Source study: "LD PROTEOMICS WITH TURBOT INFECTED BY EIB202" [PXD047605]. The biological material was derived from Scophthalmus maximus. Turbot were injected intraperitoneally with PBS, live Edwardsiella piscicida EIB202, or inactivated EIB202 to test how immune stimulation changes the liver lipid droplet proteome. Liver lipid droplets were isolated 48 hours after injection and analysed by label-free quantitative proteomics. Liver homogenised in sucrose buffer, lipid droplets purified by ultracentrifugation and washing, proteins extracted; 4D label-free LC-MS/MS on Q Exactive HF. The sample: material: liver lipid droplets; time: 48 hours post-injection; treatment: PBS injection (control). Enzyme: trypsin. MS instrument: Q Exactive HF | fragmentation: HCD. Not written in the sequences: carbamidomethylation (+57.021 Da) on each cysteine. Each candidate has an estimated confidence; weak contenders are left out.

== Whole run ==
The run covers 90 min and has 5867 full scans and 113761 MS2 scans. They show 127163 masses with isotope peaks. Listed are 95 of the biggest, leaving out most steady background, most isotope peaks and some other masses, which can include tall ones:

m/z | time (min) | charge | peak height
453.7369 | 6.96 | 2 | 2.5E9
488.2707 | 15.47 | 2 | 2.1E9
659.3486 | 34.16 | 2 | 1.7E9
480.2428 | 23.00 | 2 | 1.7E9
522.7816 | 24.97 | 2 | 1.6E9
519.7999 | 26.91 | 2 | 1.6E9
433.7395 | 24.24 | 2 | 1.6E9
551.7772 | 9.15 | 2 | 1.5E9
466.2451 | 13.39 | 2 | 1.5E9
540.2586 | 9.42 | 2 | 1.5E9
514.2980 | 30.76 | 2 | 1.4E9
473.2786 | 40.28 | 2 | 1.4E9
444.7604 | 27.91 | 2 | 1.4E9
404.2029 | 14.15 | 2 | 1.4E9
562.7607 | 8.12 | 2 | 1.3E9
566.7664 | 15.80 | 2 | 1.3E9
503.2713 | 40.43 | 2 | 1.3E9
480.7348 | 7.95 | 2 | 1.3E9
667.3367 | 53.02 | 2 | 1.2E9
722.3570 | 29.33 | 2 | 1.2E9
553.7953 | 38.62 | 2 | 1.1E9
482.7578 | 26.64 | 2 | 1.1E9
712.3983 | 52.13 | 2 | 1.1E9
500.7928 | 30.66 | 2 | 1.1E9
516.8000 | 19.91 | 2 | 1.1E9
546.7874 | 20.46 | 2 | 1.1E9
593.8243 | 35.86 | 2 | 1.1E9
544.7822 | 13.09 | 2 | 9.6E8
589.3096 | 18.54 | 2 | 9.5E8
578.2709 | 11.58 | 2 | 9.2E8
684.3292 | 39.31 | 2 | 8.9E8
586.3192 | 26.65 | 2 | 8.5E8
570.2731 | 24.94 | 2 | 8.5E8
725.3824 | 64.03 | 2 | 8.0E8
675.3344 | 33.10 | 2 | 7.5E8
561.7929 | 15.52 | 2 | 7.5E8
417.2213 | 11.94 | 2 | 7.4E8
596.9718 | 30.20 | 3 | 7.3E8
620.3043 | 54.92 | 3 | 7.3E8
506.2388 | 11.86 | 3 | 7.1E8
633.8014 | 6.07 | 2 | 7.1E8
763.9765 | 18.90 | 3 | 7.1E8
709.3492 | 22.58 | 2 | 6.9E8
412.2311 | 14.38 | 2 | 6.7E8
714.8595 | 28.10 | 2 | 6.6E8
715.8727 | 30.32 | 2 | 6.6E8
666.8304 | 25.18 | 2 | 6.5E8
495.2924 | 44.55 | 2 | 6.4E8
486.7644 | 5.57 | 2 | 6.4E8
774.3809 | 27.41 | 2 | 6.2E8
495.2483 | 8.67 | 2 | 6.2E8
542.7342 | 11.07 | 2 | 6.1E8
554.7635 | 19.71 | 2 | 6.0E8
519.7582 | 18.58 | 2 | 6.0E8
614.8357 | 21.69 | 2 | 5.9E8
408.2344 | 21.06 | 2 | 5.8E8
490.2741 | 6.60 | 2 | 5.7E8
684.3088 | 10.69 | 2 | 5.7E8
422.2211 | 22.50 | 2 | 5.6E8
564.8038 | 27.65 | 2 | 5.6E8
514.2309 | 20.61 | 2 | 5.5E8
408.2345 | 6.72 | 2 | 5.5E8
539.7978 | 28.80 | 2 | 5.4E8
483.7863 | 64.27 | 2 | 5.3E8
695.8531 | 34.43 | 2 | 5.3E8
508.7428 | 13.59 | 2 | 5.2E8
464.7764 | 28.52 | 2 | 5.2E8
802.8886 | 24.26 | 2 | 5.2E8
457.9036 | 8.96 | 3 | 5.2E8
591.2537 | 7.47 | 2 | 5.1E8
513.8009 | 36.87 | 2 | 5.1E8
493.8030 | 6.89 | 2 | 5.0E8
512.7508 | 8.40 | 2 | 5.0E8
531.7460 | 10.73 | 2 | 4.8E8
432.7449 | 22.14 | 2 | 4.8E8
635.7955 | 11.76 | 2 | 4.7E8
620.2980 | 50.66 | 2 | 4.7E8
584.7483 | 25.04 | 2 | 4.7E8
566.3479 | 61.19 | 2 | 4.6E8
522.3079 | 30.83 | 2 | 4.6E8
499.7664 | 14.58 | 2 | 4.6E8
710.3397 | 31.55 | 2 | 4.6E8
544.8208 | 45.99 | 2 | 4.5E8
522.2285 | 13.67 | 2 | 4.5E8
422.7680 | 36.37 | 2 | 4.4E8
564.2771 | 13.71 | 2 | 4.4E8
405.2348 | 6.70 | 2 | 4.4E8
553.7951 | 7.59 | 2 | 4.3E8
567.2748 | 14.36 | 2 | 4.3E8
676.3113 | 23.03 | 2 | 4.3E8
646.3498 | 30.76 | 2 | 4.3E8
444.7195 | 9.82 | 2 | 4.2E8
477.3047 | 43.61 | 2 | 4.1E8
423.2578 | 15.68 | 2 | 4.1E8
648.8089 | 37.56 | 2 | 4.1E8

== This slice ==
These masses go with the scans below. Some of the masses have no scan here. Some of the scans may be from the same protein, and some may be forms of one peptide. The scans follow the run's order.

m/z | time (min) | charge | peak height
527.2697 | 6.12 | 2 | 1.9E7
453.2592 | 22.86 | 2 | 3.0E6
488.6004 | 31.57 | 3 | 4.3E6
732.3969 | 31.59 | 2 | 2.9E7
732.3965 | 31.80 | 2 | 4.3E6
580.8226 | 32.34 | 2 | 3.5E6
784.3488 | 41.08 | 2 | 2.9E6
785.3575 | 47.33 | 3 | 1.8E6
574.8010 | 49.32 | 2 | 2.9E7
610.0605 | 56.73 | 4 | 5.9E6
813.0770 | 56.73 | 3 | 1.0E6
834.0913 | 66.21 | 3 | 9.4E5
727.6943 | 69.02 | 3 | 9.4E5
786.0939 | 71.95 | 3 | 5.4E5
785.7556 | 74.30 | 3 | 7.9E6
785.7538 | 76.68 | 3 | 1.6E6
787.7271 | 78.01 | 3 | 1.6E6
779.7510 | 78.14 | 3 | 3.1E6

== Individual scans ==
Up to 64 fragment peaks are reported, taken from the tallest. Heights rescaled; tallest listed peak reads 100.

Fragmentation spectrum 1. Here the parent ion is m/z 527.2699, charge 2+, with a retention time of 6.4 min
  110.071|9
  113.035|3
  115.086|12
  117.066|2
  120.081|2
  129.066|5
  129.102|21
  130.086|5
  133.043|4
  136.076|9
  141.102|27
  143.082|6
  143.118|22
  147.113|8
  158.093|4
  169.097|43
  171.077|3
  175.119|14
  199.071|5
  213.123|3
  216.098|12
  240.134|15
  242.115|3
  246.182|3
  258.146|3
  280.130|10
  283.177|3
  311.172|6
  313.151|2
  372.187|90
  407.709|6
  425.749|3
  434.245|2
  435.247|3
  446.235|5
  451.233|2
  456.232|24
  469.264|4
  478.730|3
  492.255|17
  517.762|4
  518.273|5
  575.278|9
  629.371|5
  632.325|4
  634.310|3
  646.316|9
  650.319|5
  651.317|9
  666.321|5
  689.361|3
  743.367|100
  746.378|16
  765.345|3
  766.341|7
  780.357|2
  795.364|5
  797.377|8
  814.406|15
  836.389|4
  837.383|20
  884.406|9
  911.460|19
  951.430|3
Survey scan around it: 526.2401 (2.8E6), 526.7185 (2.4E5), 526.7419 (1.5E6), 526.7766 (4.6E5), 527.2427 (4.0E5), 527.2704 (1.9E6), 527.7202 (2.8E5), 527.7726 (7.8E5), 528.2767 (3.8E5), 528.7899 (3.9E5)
Candidate sequences: no peptide assigned

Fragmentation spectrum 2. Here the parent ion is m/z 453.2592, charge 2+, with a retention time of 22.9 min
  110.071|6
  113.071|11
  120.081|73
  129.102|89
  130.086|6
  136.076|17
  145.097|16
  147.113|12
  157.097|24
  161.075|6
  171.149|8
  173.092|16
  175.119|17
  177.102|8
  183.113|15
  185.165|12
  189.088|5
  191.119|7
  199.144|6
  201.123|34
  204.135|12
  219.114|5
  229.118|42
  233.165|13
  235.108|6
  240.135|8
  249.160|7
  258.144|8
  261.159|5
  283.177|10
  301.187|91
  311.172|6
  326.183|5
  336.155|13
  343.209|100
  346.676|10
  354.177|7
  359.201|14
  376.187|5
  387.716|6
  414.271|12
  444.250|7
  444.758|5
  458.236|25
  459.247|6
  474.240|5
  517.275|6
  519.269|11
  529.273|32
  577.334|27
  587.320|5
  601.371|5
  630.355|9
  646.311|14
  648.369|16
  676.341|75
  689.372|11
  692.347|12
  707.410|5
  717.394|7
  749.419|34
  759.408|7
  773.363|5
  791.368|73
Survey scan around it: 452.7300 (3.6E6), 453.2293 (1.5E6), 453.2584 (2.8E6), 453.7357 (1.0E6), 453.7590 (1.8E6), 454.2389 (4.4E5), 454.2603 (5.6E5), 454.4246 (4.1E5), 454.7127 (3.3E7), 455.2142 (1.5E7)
Candidate sequences:
1) GVTAYLPGK (prob. 99%)
Protein: Neutral alpha-glucosidase AB (ganabb, A0A8D3DHY8)
Fragment annotation:
* 129.102 = a2
* 130.086 = y1-NH3
* 136.076 = Imm-Y
* 147.113 = y1
* 157.097 = b2
* 204.135 = y2
* 240.135 = b3-H2O
* 258.144 = b3
* 283.177 = y3-H2O
* 301.187 = y3
* 311.172 = b4-H2O
* 336.155 = int TAY
* 414.271 = y4
* 444.250 = precursor-H2O++
* 577.334 = y5
* 587.320 = b6-H2O
* 648.369 = y6
* 749.419 = y7
* 759.408 = b8
Likely co-fragmented peptide: IDFADPAR (2+), giving y1 175.119, b2 229.118, y3 343.209, b3 376.187, y4 458.236, y5 529.273, y6 676.341, y7 791.368

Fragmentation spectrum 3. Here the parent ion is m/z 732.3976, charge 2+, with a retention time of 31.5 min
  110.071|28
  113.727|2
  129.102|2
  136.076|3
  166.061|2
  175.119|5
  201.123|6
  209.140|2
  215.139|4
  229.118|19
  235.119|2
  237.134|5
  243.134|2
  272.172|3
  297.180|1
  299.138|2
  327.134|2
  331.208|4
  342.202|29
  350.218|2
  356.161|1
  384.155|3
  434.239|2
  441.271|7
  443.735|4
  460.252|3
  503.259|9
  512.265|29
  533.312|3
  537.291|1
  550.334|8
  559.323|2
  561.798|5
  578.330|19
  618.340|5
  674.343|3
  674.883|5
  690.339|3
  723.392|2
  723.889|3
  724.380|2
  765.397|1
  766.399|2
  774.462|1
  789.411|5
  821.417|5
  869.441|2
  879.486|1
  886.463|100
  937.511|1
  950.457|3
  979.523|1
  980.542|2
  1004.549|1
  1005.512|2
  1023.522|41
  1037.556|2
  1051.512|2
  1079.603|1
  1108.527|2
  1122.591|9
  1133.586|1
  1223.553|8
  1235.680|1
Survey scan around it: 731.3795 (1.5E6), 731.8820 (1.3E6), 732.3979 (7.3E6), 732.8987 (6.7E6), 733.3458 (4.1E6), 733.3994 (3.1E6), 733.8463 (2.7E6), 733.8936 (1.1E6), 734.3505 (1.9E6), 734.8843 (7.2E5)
Candidate sequences:
1) DLLVHPVTEEGVR (prob. 99%)
Protein: Neutral alpha-glucosidase AB (ganabb, A0A8D3DHY8)
Fragment annotation:
* 110.071 = Imm-H
* 175.119 = y1
* 201.123 = a2
* 209.140 = int VH-CO
* 229.118 = b2
* 235.119 = int HP
* 237.134 = int VH
* 331.208 = y3
* 342.202 = b3
* 350.218 = int LVH
* 441.271 = b4
* 443.735 = y8++
* 460.252 = y4
* 503.259 = y9-H2O++
* 512.265 = y9++
* 550.334 = a5
* 561.798 = y10++
* 578.330 = b5
* 618.340 = y11++
* 674.883 = y12++
* 690.339 = y6
* 723.392 = precursor-H2O++
* 723.889 = precursor-NH3++
* 789.411 = y7
* 869.441 = y8-NH3
* 886.463 = y8
* 1004.549 = b9
* 1005.512 = y9-H2O
* 1023.522 = y9
* 1122.591 = y10
* 1133.586 = b10
* 1235.680 = y11
Likely co-fragmented peptide: LEDGTEFDSSIPR (2+), giving b2 243.134, y2 272.172, y5 559.323, y6 674.343, y7 821.417, y8 950.457, y9 1051.512, y10 1108.527, y11 1223.553

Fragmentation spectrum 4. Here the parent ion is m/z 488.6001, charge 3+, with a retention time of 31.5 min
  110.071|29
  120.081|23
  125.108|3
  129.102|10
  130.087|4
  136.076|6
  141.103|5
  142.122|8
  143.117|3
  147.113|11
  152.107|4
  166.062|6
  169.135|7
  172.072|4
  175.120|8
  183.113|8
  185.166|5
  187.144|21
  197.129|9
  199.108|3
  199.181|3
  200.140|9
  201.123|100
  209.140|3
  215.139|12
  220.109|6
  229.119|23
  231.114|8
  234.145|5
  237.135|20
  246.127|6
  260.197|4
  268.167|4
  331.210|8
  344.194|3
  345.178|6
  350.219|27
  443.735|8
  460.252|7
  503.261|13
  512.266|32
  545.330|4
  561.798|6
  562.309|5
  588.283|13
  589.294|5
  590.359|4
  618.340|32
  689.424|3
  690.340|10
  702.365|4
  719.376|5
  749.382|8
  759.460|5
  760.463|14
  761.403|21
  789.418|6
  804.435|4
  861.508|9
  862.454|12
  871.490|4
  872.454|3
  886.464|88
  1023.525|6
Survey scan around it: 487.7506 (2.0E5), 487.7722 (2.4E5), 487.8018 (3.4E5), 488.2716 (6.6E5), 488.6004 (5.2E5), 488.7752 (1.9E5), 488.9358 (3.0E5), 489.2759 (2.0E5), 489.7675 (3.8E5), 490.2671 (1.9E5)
The same neutral mass as scan 3, in a different charge state and at about the same time. Recurring here: that scan's y6, y7, y8, y8++, y9, y9++, y10++ and y11++.
Candidate sequences:
1) DLLVHPVTEEGVR (prob. 99%)
Protein: Neutral alpha-glucosidase AB (ganabb, A0A8D3DHY8)
Fragment annotation:
* 110.071 = Imm-H
* 169.135 = int PV-CO
* 175.120 = y1
* 197.129 = int PV
* 201.123 = a2
* 209.140 = int VH-CO
* 229.119 = b2
* 237.135 = int VH
* 331.210 = y3
* 350.219 = int LVH
* 443.735 = y8++
* 460.252 = y4
* 503.261 = y9-H2O++
* 512.266 = y9++
* 561.798 = y10++
* 589.294 = y5
* 618.340 = y11++
* 690.340 = y6
* 789.418 = y7
* 886.464 = y8
* 1023.525 = y9

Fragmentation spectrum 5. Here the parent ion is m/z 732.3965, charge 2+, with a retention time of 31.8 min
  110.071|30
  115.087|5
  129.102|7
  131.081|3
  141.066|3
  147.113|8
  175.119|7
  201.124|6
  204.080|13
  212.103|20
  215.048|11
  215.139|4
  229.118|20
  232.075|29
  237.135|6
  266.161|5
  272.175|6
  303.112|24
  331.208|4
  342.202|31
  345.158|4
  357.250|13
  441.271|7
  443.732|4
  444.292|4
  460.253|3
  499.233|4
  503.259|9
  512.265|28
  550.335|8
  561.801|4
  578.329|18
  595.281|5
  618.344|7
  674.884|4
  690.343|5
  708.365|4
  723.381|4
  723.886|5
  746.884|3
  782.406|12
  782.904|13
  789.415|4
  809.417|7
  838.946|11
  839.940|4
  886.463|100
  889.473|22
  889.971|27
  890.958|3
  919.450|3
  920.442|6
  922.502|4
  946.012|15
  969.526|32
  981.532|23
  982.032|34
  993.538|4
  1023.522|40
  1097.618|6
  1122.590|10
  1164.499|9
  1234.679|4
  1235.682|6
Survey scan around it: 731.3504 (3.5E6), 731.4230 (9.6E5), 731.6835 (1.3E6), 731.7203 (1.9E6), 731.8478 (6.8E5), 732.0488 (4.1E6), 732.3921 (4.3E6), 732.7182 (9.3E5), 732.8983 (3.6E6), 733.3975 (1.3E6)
Same neutral mass as scan 4, in a different charge state and at about the same time. The peaks in common include that scan's y6, y7, y8, y8++, y9, y9++, y10++ and y11++.
Candidate sequences:
1) DLLVHPVTEEGVR (prob. 99%)
Protein: Neutral alpha-glucosidase AB (ganabb, A0A8D3DHY8)
Fragment annotation:
* 110.071 = Imm-H
* 175.119 = y1
* 201.124 = a2
* 229.118 = b2
* 237.135 = int VH
* 331.208 = y3
* 342.202 = b3
* 441.271 = b4
* 443.732 = y8++
* 460.253 = y4
* 503.259 = y9-H2O++
* 512.265 = y9++
* 550.335 = a5
* 561.801 = y10++
* 578.329 = b5
* 618.344 = y11++
* 674.884 = y12++
* 690.343 = y6
* 723.886 = precursor-NH3++
* 789.415 = y7
* 886.463 = y8
* 1023.522 = y9
* 1122.590 = y10
* 1235.682 = y11
Likely co-fragmented peptide: ACALTIAEEHKPGEELSPLK (3+), giving y1 147.113, b2 232.075, b3 303.112, y3 357.250, y9 969.526, y10 1097.618, y11 1234.679

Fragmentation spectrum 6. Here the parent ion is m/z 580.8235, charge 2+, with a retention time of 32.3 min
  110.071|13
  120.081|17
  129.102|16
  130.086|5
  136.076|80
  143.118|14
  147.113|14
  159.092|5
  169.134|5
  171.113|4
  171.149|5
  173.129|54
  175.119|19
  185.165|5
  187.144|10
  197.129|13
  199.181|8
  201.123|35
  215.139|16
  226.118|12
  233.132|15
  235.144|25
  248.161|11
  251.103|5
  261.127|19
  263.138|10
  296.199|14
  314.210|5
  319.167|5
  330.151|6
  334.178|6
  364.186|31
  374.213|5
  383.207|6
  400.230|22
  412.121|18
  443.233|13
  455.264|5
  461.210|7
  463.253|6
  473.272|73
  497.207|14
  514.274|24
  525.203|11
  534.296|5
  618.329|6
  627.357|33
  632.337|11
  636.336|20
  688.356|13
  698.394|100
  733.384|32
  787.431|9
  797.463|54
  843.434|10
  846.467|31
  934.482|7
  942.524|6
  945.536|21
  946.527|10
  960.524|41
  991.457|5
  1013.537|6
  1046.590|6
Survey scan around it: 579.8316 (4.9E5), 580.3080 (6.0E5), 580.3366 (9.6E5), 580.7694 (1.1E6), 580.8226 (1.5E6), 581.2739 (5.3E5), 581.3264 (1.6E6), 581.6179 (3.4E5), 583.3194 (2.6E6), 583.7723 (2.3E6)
Candidate sequences:
1) SLYVALNPQR (prob. 99%)
Protein: Neutral alpha-glucosidase AB (ganabb, A0A8D3DHY8)
Fragment annotation:
* 136.076 = Imm-Y
* 143.118 = int VA-CO
* 171.113 = int VA
* 173.129 = a2
* 175.119 = y1
* 201.123 = b2
* 226.118 = int PQ
* 235.144 = int YV-CO
* 263.138 = int YV
* 334.178 = int YVA
* 364.186 = b3
* 383.207 = y3-NH3
* 400.230 = y3
* 463.253 = b4
* 514.274 = y4
* 534.296 = b5
* 627.357 = y5
* 698.394 = y6
* 797.463 = y7
* 960.524 = y8

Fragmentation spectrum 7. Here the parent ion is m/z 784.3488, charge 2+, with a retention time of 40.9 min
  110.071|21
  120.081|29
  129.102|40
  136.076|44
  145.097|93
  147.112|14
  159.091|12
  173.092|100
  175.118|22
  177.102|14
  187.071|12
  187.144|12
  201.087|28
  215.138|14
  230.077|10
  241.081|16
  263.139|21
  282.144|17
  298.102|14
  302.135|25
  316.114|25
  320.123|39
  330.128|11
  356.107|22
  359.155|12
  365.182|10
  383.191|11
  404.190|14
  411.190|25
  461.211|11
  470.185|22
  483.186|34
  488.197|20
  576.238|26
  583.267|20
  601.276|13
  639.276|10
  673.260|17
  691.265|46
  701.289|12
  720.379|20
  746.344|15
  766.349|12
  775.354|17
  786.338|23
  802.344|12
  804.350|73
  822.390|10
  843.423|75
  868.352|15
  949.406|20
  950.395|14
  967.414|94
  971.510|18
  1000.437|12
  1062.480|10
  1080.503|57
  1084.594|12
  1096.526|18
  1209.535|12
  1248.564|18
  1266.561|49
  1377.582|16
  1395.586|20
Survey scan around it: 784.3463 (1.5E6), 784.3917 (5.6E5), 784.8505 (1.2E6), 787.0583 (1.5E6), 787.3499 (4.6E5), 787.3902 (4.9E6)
Candidate sequences:
1) TAEGELYIDDGHTF (prob. 99%)
Protein: Neutral alpha-glucosidase AB (ganabb, A0A8D3DHY8)
Fragment annotation:
* 110.071 = Imm-H
* 120.081 = Imm-F
* 136.076 = Imm-Y
* 145.097 = a2
* 173.092 = b2
* 187.071 = int EG
* 201.087 = int AE
* 298.102 = int EGE-H2O
* 302.135 = b3
* 316.114 = int EGE
* 359.155 = b4
* 404.190 = y3
* 461.211 = y4
* 470.185 = b5-H2O
* 488.197 = b5
* 576.238 = y5
* 583.267 = b6-H2O
* 601.276 = b6
* 673.260 = y6-H2O
* 691.265 = y6
* 746.344 = b7-H2O
* 786.338 = y7-H2O
* 804.350 = y7
* 949.406 = y8-H2O
* 967.414 = y8
* 1062.480 = y9-H2O
* 1080.503 = y9
* 1209.535 = y10
* 1248.564 = y11-H2O
* 1266.561 = y11
* 1377.582 = y12-H2O
* 1395.586 = y12

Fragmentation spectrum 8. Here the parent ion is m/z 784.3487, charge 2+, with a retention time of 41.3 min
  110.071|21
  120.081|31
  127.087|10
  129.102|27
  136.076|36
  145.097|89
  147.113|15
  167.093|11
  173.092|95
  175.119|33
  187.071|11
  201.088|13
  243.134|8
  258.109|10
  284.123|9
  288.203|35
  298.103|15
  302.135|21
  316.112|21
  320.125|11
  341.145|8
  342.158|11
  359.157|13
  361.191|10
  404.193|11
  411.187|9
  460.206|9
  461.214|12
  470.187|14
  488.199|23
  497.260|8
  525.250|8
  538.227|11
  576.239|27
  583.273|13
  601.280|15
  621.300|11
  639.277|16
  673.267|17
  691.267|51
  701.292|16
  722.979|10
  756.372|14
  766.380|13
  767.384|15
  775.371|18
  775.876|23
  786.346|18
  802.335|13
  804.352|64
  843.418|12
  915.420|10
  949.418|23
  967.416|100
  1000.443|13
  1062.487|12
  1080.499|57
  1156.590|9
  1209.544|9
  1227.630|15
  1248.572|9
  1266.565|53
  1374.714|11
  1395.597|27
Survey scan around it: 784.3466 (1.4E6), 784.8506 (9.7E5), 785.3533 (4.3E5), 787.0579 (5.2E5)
The same precursor as scan 7 and at about the same time. The peaks in common include scan 7's y5, y6, y7, y8, y9, y10, y11 and y12.
Candidate sequences:
1) TAEGELYIDDGHTF (prob. 99%)
Protein: Neutral alpha-glucosidase AB (ganabb, A0A8D3DHY8)
Fragment annotation:
* 110.071 = Imm-H
* 120.081 = Imm-F
* 136.076 = Imm-Y
* 145.097 = a2
* 173.092 = b2
* 187.071 = int EG
* 201.088 = int AE
* 243.134 = int EL
* 258.109 = int AEG
* 284.123 = b3-H2O
* 298.103 = int EGE-H2O
* 302.135 = b3
* 316.112 = int EGE
* 341.145 = b4-H2O
* 359.157 = b4
* 404.193 = y3
* 460.206 = a5
* 461.214 = y4
* 470.187 = b5-H2O
* 488.199 = b5
* 576.239 = y5
* 583.273 = b6-H2O
* 601.280 = b6
* 691.267 = y6
* 786.346 = y7-H2O
* 804.352 = y7
* 967.416 = y8
* 1062.487 = y9-H2O
* 1080.499 = y9
* 1209.544 = y10
* 1266.565 = y11
* 1395.597 = y12

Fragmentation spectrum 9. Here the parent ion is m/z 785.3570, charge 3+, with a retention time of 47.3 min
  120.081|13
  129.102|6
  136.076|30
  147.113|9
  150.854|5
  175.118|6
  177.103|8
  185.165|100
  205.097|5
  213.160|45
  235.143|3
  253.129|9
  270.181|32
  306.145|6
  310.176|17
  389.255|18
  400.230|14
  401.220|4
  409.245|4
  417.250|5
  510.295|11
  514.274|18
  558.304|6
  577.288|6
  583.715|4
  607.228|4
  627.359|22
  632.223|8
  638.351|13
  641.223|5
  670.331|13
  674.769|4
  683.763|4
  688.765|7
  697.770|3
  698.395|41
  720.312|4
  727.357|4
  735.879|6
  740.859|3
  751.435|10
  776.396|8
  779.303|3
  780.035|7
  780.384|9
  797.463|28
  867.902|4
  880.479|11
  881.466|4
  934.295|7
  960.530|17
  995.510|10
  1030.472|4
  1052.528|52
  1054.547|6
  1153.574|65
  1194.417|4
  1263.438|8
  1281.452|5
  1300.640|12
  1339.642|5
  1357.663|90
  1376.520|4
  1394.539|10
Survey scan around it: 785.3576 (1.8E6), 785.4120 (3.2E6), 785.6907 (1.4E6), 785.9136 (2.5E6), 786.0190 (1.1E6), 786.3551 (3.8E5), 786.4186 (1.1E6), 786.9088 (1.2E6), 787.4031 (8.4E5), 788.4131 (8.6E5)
Relative to scan 6, this peptide measures about 1193.42 Da heavier. The peaks in common include that scan's y1, y3, y4, y5, y6, y7 and y8. Moved by the same mass: scan 6's b2 to 1394.539 (b12 here).
Candidate sequences:
1) SSSCMEHDPYSLYVALNPQR (prob. 99%)
Protein: Neutral alpha-glucosidase AB (ganabb, A0A8D3DHY8)
Fragment annotation:
* 136.076 = Imm-Y
* 175.118 = y1
* 400.230 = y3
* 514.274 = y4
* 627.359 = y5
* 632.223 = b11-H2O++
* 641.223 = b11++
* 688.765 = b12-H2O++
* 697.770 = b12++
* 698.395 = y6
* 779.303 = b13++
* 797.463 = y7
* 934.295 = b8
* 960.530 = y8
* 1194.417 = b10
* 1263.438 = b11-H2O
* 1281.452 = b11
* 1376.520 = b12-H2O
* 1394.539 = b12
Likely co-fragmented peptide: VIGFTGDEIQTVYK (2+), giving y1 147.113, b2 213.160, b3 270.181, y2 310.176, y3 409.245, b4 417.250, y4 510.295, y5 638.351, y6 751.435, y7 880.479, y8 995.510, y9 1052.528, y10 1153.574, y11 1300.640, y12 1357.663

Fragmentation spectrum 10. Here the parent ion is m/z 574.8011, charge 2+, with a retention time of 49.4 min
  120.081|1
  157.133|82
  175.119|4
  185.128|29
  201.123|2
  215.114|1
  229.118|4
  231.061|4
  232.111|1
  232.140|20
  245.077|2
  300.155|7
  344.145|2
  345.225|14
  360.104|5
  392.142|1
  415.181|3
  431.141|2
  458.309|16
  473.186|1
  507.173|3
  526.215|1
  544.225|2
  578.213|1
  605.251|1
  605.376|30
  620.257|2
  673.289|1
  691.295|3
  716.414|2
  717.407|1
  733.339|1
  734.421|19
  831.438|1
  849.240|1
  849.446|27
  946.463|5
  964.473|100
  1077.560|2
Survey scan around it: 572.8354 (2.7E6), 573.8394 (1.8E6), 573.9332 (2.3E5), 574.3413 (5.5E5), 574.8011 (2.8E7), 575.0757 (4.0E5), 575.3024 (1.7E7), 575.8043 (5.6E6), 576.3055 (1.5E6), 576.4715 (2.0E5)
Candidate sequences:
1) ALDDEFLIGR (prob. 99%)
Protein: Neutral alpha-glucosidase AB (ganabb, A0A8D3DHY8)
Fragment annotation:
* 120.081 = Imm-F
* 157.133 = a2
* 175.119 = y1
* 185.128 = b2
* 201.123 = int LD-CO
* 215.114 = y2-NH3
* 229.118 = int LD
* 231.061 = int DD
* 232.140 = y2
* 245.077 = int DE
* 300.155 = b3
* 344.145 = int LDD
* 345.225 = y3
* 360.104 = int DDE
* 392.142 = int DEF
* 415.181 = b4
* 458.309 = y4
* 473.186 = int LDDE
* 507.173 = int DDEF
* 526.215 = b5-H2O
* 544.225 = b5
* 605.376 = y5
* 691.295 = b6
* 716.414 = y6-H2O
* 734.421 = y6
* 831.438 = y7-H2O
* 849.446 = y7
* 946.463 = y8-H2O
* 964.473 = y8
* 1077.560 = y9

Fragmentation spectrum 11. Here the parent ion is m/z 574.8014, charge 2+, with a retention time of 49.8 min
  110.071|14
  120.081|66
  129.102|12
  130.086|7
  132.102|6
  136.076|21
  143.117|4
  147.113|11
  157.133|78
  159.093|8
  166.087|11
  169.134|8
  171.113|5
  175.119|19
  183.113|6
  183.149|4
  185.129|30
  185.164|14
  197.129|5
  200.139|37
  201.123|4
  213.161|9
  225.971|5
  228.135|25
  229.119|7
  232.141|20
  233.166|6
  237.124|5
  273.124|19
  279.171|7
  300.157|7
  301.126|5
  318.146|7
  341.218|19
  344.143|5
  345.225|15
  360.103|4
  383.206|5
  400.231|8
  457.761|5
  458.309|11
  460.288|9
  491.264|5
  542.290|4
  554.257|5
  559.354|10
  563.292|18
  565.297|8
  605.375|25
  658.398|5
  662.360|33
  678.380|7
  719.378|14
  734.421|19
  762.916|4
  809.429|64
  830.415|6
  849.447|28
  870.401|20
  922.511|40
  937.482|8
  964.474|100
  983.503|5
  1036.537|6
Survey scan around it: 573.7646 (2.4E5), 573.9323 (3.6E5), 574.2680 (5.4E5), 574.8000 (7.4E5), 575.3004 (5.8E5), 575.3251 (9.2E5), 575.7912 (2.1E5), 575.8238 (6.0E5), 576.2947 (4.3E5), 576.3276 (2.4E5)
The same precursor as scan 10 and at about the same time. The peaks in common include that scan's y1, y2, y3, y4, y5, y6, y7 and y8.
Candidate sequences:
1) ALDDEFLIGR (prob. 99%)
Protein: Neutral alpha-glucosidase AB (ganabb, A0A8D3DHY8)
Fragment annotation:
* 120.081 = Imm-F
* 143.117 = int IG-CO
* 157.133 = a2
* 171.113 = int IG
* 175.119 = y1
* 185.129 = b2
* 201.123 = int LD-CO
* 229.119 = int LD
* 232.141 = y2
* 300.157 = b3
* 344.143 = int LDD
* 345.225 = y3
* 360.103 = int DDE
* 458.309 = y4
* 605.375 = y5
* 734.421 = y6
* 849.447 = y7
* 964.474 = y8

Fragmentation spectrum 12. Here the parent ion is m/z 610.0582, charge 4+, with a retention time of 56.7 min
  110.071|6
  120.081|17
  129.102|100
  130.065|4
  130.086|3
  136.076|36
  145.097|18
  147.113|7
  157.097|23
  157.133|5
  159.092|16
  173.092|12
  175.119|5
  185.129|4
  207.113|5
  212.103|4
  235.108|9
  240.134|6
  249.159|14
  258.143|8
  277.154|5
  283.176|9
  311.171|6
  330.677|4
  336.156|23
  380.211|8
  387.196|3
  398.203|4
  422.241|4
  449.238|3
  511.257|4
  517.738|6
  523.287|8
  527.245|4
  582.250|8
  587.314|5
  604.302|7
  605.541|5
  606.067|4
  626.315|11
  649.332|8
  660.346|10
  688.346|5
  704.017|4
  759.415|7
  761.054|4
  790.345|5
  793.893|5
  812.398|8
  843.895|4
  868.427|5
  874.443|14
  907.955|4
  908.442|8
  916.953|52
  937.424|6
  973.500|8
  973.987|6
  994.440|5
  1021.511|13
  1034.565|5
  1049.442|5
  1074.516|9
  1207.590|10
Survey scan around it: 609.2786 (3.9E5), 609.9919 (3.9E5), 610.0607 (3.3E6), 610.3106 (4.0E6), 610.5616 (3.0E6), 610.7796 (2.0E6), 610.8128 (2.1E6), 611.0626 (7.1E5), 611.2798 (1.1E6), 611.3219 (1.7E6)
Against scan 2, the neutral mass is about 1531.70 Da heavier. Shared peaks include scan 2's b2, b3 and y1.
Candidate sequences:
1) GVTAYLPGKDEVWFDVHTFQK (prob. 99%)
Protein: Neutral alpha-glucosidase AB (ganabb, A0A8D3DHY8)
Fragment annotation:
* 110.071 = Imm-H
* 120.081 = Imm-F
* 129.102 = a2
* 130.086 = y1-NH3
* 136.076 = Imm-Y
* 145.097 = int TA-CO
* 147.113 = y1
* 157.097 = b2
* 159.092 = Imm-W
* 173.092 = int TA
* 207.113 = int AY-CO
* 235.108 = int AY
* 240.134 = b3-H2O
* 249.159 = int YL-CO
* 258.143 = b3
* 277.154 = int YL
* 283.176 = int PGK
* 311.171 = b4-H2O
* 330.677 = y5++
* 336.156 = int TAY
* 380.211 = y6++
* 398.203 = int PGKD
* 422.241 = y3
* 449.238 = int TAYL
* 511.257 = y8++
* 523.287 = y4
* 527.245 = int PGKDE
* 587.314 = b6-H2O
* 604.302 = y9++
* 626.315 = int PGKDEV
* 649.332 = y16+++
* 660.346 = y5
* 761.054 = y19+++
* 868.427 = y14++
* 874.443 = y7
* 907.955 = y15-H2O++
* 908.442 = y15-NH3++
* 916.953 = y15++
* 973.500 = y16++
* 1021.511 = y8
* 1207.590 = y9

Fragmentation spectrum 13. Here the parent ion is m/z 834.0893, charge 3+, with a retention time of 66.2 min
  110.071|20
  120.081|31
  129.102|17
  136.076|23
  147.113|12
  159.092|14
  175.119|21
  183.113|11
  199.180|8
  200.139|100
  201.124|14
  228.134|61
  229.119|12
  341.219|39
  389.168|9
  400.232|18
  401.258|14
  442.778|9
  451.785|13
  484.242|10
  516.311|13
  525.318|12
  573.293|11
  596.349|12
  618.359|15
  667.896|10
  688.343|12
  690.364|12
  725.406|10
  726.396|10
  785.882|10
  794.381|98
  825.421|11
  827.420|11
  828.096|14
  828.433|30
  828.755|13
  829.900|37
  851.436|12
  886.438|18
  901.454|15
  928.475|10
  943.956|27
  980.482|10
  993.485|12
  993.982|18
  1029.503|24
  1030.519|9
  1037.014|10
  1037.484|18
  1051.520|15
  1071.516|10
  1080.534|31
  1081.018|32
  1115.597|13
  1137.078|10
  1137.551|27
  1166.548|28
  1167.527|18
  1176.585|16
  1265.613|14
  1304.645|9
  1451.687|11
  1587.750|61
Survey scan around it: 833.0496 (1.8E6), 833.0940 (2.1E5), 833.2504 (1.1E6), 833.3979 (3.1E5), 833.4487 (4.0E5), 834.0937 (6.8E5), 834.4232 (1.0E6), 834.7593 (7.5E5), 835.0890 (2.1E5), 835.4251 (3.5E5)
Candidate sequences:
1) NLLSSVDLAPDAQFTTHSWIER (prob. 99%)
Protein: Neutral alpha-glucosidase AB (ganabb, A0A8D3DHY8)
Fragment annotation:
* 110.071 = Imm-H
* 120.081 = Imm-F
* 159.092 = Imm-W
* 175.119 = y1
* 183.113 = int LS-H2O
* 200.139 = a2
* 201.124 = int LS
* 228.134 = b2
* 229.119 = int DL
* 341.219 = b3
* 389.168 = int SSVD
* 596.349 = b6-H2O
* 688.343 = y11++
* 690.364 = y5
* 785.882 = y13-NH3++
* 794.381 = y13++
* 825.421 = b8-NH3
* 827.420 = y6
* 828.096 = precursor-H2O+++
* 828.433 = precursor-H2O+++ iso1
* 829.900 = y14++
* 886.438 = y15++
* 928.475 = y7
* 943.956 = y16++
* 993.485 = y17++
* 993.982 = y17++ iso1
* 1029.503 = y8
* 1037.014 = y18++
* 1071.516 = y19-H2O++
* 1080.534 = y19++
* 1137.078 = y20++
* 1176.585 = y9
* 1304.645 = y10
* 1587.750 = y13

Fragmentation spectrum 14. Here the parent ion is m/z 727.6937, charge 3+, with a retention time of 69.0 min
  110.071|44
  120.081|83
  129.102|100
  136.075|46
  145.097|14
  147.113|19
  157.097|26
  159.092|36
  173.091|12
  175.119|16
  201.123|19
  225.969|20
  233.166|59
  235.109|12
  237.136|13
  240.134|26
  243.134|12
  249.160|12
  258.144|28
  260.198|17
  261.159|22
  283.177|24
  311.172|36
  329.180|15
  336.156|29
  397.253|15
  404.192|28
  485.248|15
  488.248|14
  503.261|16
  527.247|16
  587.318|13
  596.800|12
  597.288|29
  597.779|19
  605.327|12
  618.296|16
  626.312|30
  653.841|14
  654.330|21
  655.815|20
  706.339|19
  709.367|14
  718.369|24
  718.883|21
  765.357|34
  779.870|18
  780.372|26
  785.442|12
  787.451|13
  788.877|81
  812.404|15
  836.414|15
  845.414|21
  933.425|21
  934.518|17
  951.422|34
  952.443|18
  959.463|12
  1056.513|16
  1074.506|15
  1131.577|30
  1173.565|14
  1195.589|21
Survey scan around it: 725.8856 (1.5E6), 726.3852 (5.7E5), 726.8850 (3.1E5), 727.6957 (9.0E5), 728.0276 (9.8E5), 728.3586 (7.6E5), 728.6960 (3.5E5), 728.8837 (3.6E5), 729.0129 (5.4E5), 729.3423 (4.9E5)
Compared with scan 12, this peptide measures about 256.14 Da lighter. Recurring here: scan 12's b2 and b3. Shifted by that mass, divided by the ion's charge: that scan's y5 to 404.192 (y3 here), y7 to 618.296 (y5 here), y8 to 765.357 (y6 here), y15++ to 788.877 (y13++ here), y16++ to 845.414 (y14++ here).
Candidate sequences:
1) GVTAYLPGKDEVWFDVHTF (prob. 99%)
Protein: Neutral alpha-glucosidase AB (ganabb, A0A8D3DHY8)
Fragment annotation:
* 110.071 = Imm-H
* 120.081 = Imm-F
* 129.102 = a2
* 136.075 = Imm-Y
* 145.097 = int TA-CO
* 157.097 = b2
* 159.092 = Imm-W
* 173.091 = int TA
* 201.123 = int VT
* 235.109 = int AY
* 237.136 = int VH
* 240.134 = b3-H2O
* 258.144 = b3
* 283.177 = int PGK
* 311.172 = b4-H2O
* 329.180 = b4
* 336.156 = int TAY
* 404.192 = y3
* 485.248 = y4-H2O
* 503.261 = y4
* 527.247 = int PGKDE
* 587.318 = b6-H2O
* 605.327 = b6
* 618.296 = y5
* 626.312 = int PGKDEV
* 765.357 = y6
* 779.870 = y13-H2O++
* 780.372 = y13-NH3++
* 788.877 = y13++
* 836.414 = y14-H2O++
* 845.414 = y14++
* 933.425 = y7-H2O
* 951.422 = y7
* 1131.577 = b11

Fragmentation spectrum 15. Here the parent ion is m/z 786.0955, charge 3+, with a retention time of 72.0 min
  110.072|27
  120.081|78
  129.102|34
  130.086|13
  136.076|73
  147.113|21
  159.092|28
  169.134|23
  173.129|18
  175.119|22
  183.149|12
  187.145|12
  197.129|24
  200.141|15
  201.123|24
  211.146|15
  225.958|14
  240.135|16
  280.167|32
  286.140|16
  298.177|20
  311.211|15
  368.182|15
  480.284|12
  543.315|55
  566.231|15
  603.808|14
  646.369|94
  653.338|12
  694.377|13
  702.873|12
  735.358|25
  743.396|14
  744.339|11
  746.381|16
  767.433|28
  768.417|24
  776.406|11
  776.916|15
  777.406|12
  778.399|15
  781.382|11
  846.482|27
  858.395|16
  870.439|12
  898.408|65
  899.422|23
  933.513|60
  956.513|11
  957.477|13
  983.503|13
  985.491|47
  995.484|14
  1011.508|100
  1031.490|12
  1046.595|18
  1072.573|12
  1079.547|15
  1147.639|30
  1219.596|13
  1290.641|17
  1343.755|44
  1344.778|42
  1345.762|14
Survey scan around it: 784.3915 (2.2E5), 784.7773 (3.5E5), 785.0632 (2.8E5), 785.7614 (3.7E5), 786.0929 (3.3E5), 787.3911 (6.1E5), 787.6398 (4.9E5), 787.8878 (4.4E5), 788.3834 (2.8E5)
Candidate sequences:
1) HNGAQNLYIPVTISSIPVFQR at M+2 (prob. 90%)
Protein: Neutral alpha-glucosidase AB (ganabb, A0A8D3DHY8)
Fragment annotation:
* 110.072 = Imm-H
* 120.081 = Imm-F
* 136.076 = Imm-Y
* 169.134 = int PV-CO
* 173.129 = int VT-CO
* 175.119 = y1
* 183.149 = int IP-CO
* 197.129 = int PV
* 201.123 = int VT
* 211.146 = int IP
* 280.167 = int PVT-H2O
* 298.177 = int PVT
* 368.182 = b7++
* 646.369 = y5
* 702.873 = b13-NH3++
* 735.358 = b7
* 746.381 = b14-NH3++
* 846.482 = y7
* 898.408 = b8
* 933.513 = y8
* 983.503 = a9
* 1011.508 = b9
* 1046.595 = y9
* 1147.639 = y10
* 1290.641 = b12-H2O
* 1343.755 = y12

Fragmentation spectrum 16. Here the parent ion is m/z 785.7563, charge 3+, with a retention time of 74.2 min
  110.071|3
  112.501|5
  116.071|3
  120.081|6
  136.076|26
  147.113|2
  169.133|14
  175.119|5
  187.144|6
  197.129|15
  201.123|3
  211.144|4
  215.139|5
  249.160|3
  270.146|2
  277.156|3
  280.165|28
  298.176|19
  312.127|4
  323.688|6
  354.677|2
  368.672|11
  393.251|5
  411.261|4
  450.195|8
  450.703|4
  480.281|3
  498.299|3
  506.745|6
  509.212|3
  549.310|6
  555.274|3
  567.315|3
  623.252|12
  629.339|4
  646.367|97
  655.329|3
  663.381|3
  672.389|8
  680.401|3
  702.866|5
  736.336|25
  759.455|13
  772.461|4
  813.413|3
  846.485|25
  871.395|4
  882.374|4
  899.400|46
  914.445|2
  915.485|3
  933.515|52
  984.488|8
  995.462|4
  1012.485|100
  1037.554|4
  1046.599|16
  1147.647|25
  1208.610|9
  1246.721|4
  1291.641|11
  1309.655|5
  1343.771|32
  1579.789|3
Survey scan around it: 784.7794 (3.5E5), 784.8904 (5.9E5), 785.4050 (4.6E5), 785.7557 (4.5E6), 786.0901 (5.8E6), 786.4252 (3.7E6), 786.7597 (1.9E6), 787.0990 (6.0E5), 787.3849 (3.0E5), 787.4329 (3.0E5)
Candidate sequences:
1) HN[Deamidated]GAQNLYIPVTISSIPVFQR (prob. 90%)
Protein: Neutral alpha-glucosidase AB (ganabb, A0A8D3DHY8)
Fragment annotation:
* 110.071 = Imm-H
* 120.081 = Imm-F
* 136.076 = Imm-Y
* 169.133 = int PV-CO
* 175.119 = y1
* 187.144 = int TI-CO
* 197.129 = int PV
* 201.123 = int VT
* 211.144 = int IP
* 215.139 = int TI
* 249.160 = int LY-CO
* 277.156 = int LY
* 280.165 = int PVT-H2O
* 298.176 = int PVT
* 312.127 = b6++
* 323.688 = y5++
* 368.672 = b7++
* 411.261 = int IPVT
* 506.745 = b9++
* 509.212 = b5
* 549.310 = y4
* 555.274 = b10++
* 623.252 = b6
* 629.339 = y5-NH3
* 646.367 = y5
* 655.329 = b12++
* 663.381 = y12-H2O++
* 672.389 = y12++
* 702.866 = b13-H2O++
* 736.336 = b7
* 759.455 = y6
* 846.485 = y7
* 882.374 = b8-NH3
* 899.400 = b8
* 933.515 = y8
* 984.488 = a9
* 995.462 = b9-NH3
* 1012.485 = b9
* 1046.599 = y9
* 1147.647 = y10
* 1208.610 = b11
* 1246.721 = y11
* 1291.641 = b12-H2O
* 1309.655 = b12
* 1343.771 = y12
* 1579.789 = b15-NH3

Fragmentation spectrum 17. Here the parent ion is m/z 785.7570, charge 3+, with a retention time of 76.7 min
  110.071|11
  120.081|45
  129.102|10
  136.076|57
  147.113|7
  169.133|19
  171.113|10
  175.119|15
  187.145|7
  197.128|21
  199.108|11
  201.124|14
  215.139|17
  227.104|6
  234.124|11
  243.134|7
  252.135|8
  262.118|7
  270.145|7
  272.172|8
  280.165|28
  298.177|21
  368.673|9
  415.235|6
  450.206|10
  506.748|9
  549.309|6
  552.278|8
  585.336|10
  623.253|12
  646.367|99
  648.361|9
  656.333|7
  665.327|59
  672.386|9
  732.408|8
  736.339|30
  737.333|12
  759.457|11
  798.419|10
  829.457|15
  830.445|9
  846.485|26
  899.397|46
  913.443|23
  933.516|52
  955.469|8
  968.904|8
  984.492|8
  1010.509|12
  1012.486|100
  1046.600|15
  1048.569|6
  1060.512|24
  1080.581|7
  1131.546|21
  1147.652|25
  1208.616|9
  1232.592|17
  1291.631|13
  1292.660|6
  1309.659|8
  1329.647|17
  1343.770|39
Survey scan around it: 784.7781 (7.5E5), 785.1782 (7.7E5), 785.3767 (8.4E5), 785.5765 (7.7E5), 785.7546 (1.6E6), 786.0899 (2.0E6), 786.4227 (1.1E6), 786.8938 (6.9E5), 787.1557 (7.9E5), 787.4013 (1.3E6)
The same precursor as scan 16, but 2 min later. The peaks in common include scan 16's y5, y6, y7, y8, y9, y10, y12 and y12++.
Candidate sequences:
1) HN[Deamidated]GAQNLYIPVTISSIPVFQR (prob. 85%)
2) HNGAQN[Deamidated]LYIPVTISSIPVFQR (prob. 10%)
Too few site-determining ions to place the modification firmly.
Protein: Neutral alpha-glucosidase AB (ganabb, A0A8D3DHY8)
Fragment annotation (best match):
* 110.071 = Imm-H
* 120.081 = Imm-F
* 136.076 = Imm-Y
* 169.133 = int PV-CO
* 175.119 = y1
* 187.145 = int TI-CO
* 197.128 = int PV
* 201.124 = int VT
* 215.139 = int TI
* 280.165 = int PVT-H2O
* 298.177 = int PVT
* 368.673 = b7++
* 415.235 = y7-NH3++
* 450.206 = b8++
* 506.748 = b9++
* 549.309 = y4
* 623.253 = b6
* 646.367 = y5
* 672.386 = y12++
* 736.339 = b7
* 759.457 = y6
* 829.457 = y7-NH3
* 846.485 = y7
* 899.397 = b8
* 933.516 = y8
* 984.492 = a9
* 1012.486 = b9
* 1046.600 = y9
* 1147.652 = y10
* 1208.616 = b11
* 1291.631 = b12-H2O
* 1309.659 = b12
* 1343.770 = y12

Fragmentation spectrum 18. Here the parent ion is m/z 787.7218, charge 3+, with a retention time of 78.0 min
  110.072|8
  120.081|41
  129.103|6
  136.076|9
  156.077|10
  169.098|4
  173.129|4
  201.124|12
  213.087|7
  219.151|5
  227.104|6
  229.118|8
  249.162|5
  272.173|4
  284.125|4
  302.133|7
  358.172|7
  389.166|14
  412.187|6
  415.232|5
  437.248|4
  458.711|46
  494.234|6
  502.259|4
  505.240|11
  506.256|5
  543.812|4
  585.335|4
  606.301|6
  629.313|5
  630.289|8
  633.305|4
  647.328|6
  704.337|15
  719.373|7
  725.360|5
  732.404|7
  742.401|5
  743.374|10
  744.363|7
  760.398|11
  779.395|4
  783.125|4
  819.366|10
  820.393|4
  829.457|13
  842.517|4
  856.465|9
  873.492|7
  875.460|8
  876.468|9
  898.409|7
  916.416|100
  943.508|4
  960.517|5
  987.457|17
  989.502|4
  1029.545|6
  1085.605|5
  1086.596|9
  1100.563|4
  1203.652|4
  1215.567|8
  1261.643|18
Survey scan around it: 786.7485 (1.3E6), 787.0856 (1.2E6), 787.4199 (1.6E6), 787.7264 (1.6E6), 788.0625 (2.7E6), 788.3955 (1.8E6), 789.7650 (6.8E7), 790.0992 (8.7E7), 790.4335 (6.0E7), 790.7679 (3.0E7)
Candidate sequences:
1) LSFANNLLSSVDLAPDAQFTTH (prob. 90%)
Protein: Neutral alpha-glucosidase AB (ganabb, A0A8D3DHY8)
Fragment annotation:
* 110.072 = Imm-H
* 120.081 = Imm-F
* 156.077 = y1
* 169.098 = int AP
* 173.129 = a2
* 201.124 = b2
* 213.087 = int PD
* 229.118 = int DL
* 284.125 = int APD
* 302.133 = int SVD
* 358.172 = y3
* 389.166 = int SSVD
* 458.711 = y8++
* 494.234 = y9++
* 505.240 = y4
* 629.313 = b6-H2O
* 630.289 = b6-NH3
* 633.305 = y5
* 704.337 = y6
* 732.404 = a7
* 743.374 = b7-NH3
* 760.398 = b7
* 819.366 = y7
* 856.465 = b8-NH3
* 873.492 = b8
* 898.409 = y8-H2O
* 916.416 = y8
* 960.517 = b9
* 987.457 = y9
* 1029.545 = b10-H2O
* 1215.567 = y11
* 1261.643 = b12

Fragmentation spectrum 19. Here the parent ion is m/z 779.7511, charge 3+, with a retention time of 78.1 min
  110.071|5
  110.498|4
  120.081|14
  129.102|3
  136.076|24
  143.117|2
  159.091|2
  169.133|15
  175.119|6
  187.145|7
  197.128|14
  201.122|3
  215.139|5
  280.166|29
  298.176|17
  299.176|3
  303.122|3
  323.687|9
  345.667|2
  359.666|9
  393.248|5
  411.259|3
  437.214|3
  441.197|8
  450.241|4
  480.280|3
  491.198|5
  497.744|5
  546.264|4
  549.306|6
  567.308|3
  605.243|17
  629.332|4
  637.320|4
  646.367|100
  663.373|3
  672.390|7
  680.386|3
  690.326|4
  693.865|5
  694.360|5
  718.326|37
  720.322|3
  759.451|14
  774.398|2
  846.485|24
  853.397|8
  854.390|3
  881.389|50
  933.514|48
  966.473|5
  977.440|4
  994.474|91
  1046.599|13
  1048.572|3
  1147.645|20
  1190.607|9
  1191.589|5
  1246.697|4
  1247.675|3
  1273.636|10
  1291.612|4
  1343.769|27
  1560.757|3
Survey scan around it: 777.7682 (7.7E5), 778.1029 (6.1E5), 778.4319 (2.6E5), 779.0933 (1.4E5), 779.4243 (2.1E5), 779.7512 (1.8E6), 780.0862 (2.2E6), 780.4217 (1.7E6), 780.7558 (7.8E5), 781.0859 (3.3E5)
Candidate sequences:
1) HN[Ammonia-loss]GAQNLYIPVTISSIPVFQR (prob. 45%)
2) HNGAQ[Ammonia-loss]NLYIPVTISSIPVFQR (prob. 20%)
3) HNGAQN[Ammonia-loss]LYIPVTISSIPVFQR (prob. 5%)
Too few site-determining ions to place the modification firmly.
Protein: Neutral alpha-glucosidase AB (ganabb, A0A8D3DHY8), if the peptide is right
Fragment annotation (best match):
* 110.071 = Imm-H
* 120.081 = Imm-F
* 136.076 = Imm-Y
* 169.133 = int PV-CO
* 175.119 = y1
* 187.145 = int TI-CO
* 197.128 = int PV
* 201.122 = int VT
* 215.139 = int TI
* 280.166 = int PVT-H2O
* 298.176 = int PVT
* 303.122 = b6++
* 323.687 = y5++
* 359.666 = b7++
* 411.259 = int IPVT
* 441.197 = b8++
* 450.241 = y3
* 491.198 = b5
* 497.744 = b9++
* 546.264 = b10++
* 605.243 = b6
* 637.320 = b12-H2O++
* 646.367 = y5
* 672.390 = y12++
* 693.865 = b13-H2O++
* 694.360 = b13-NH3++
* 718.326 = b7
* 759.451 = y6
* 846.485 = y7
* 853.397 = a8
* 881.389 = b8
* 933.514 = y8
* 966.473 = a9
* 977.440 = b9-NH3
* 994.474 = b9
* 1046.599 = y9
* 1147.645 = y10
* 1273.636 = b12-H2O
* 1343.769 = y12

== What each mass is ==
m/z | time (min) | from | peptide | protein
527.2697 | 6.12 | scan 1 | not assigned | -
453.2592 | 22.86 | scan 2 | GVTAYLPGK | ganabb
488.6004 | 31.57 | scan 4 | DLLVHPVTEEGVR | ganabb
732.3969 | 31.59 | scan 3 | DLLVHPVTEEGVR | ganabb
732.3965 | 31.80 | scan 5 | DLLVHPVTEEGVR | ganabb
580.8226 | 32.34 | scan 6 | SLYVALNPQR | ganabb
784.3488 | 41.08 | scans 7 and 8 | TAEGELYIDDGHTF | ganabb
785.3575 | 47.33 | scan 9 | SSSCMEHDPYSLYVALNPQR | ganabb
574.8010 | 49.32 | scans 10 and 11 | ALDDEFLIGR | ganabb
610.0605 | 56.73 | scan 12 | GVTAYLPGKDEVWFDVHTFQK | ganabb
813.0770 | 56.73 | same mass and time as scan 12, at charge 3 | GVTAYLPGKDEVWFDVHTFQK | ganabb
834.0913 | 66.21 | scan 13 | NLLSSVDLAPDAQFTTHSWIER | ganabb
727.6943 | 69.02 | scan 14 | GVTAYLPGKDEVWFDVHTF | ganabb
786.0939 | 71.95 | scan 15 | HNGAQNLYIPVTISSIPVFQR at M+2 | ganabb
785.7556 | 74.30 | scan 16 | HN[Deamidated]GAQNLYIPVTISSIPVFQR | ganabb
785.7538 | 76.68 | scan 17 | HN[Deamidated]GAQNLYIPVTISSIPVFQR (site uncertain) | ganabb
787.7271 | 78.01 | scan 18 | LSFANNLLSSVDLAPDAQFTTH | ganabb
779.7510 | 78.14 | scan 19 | HN[Ammonia-loss]GAQNLYIPVTISSIPVFQR (only a guess) | ganabb, if the peptide is right

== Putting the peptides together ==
- Scans 2, 3, 4, 5, 6, 7, 8, 9, 10, 11, 12, 13, 14, 15, 16, 17 and 18: 11 peptides of Neutral alpha-glucosidase AB (ganabb, A0A8D3DHY8). These scans cover residues 765-829, 843-876 and 888-914 of its 967 residues. Scan 19 may belong here too.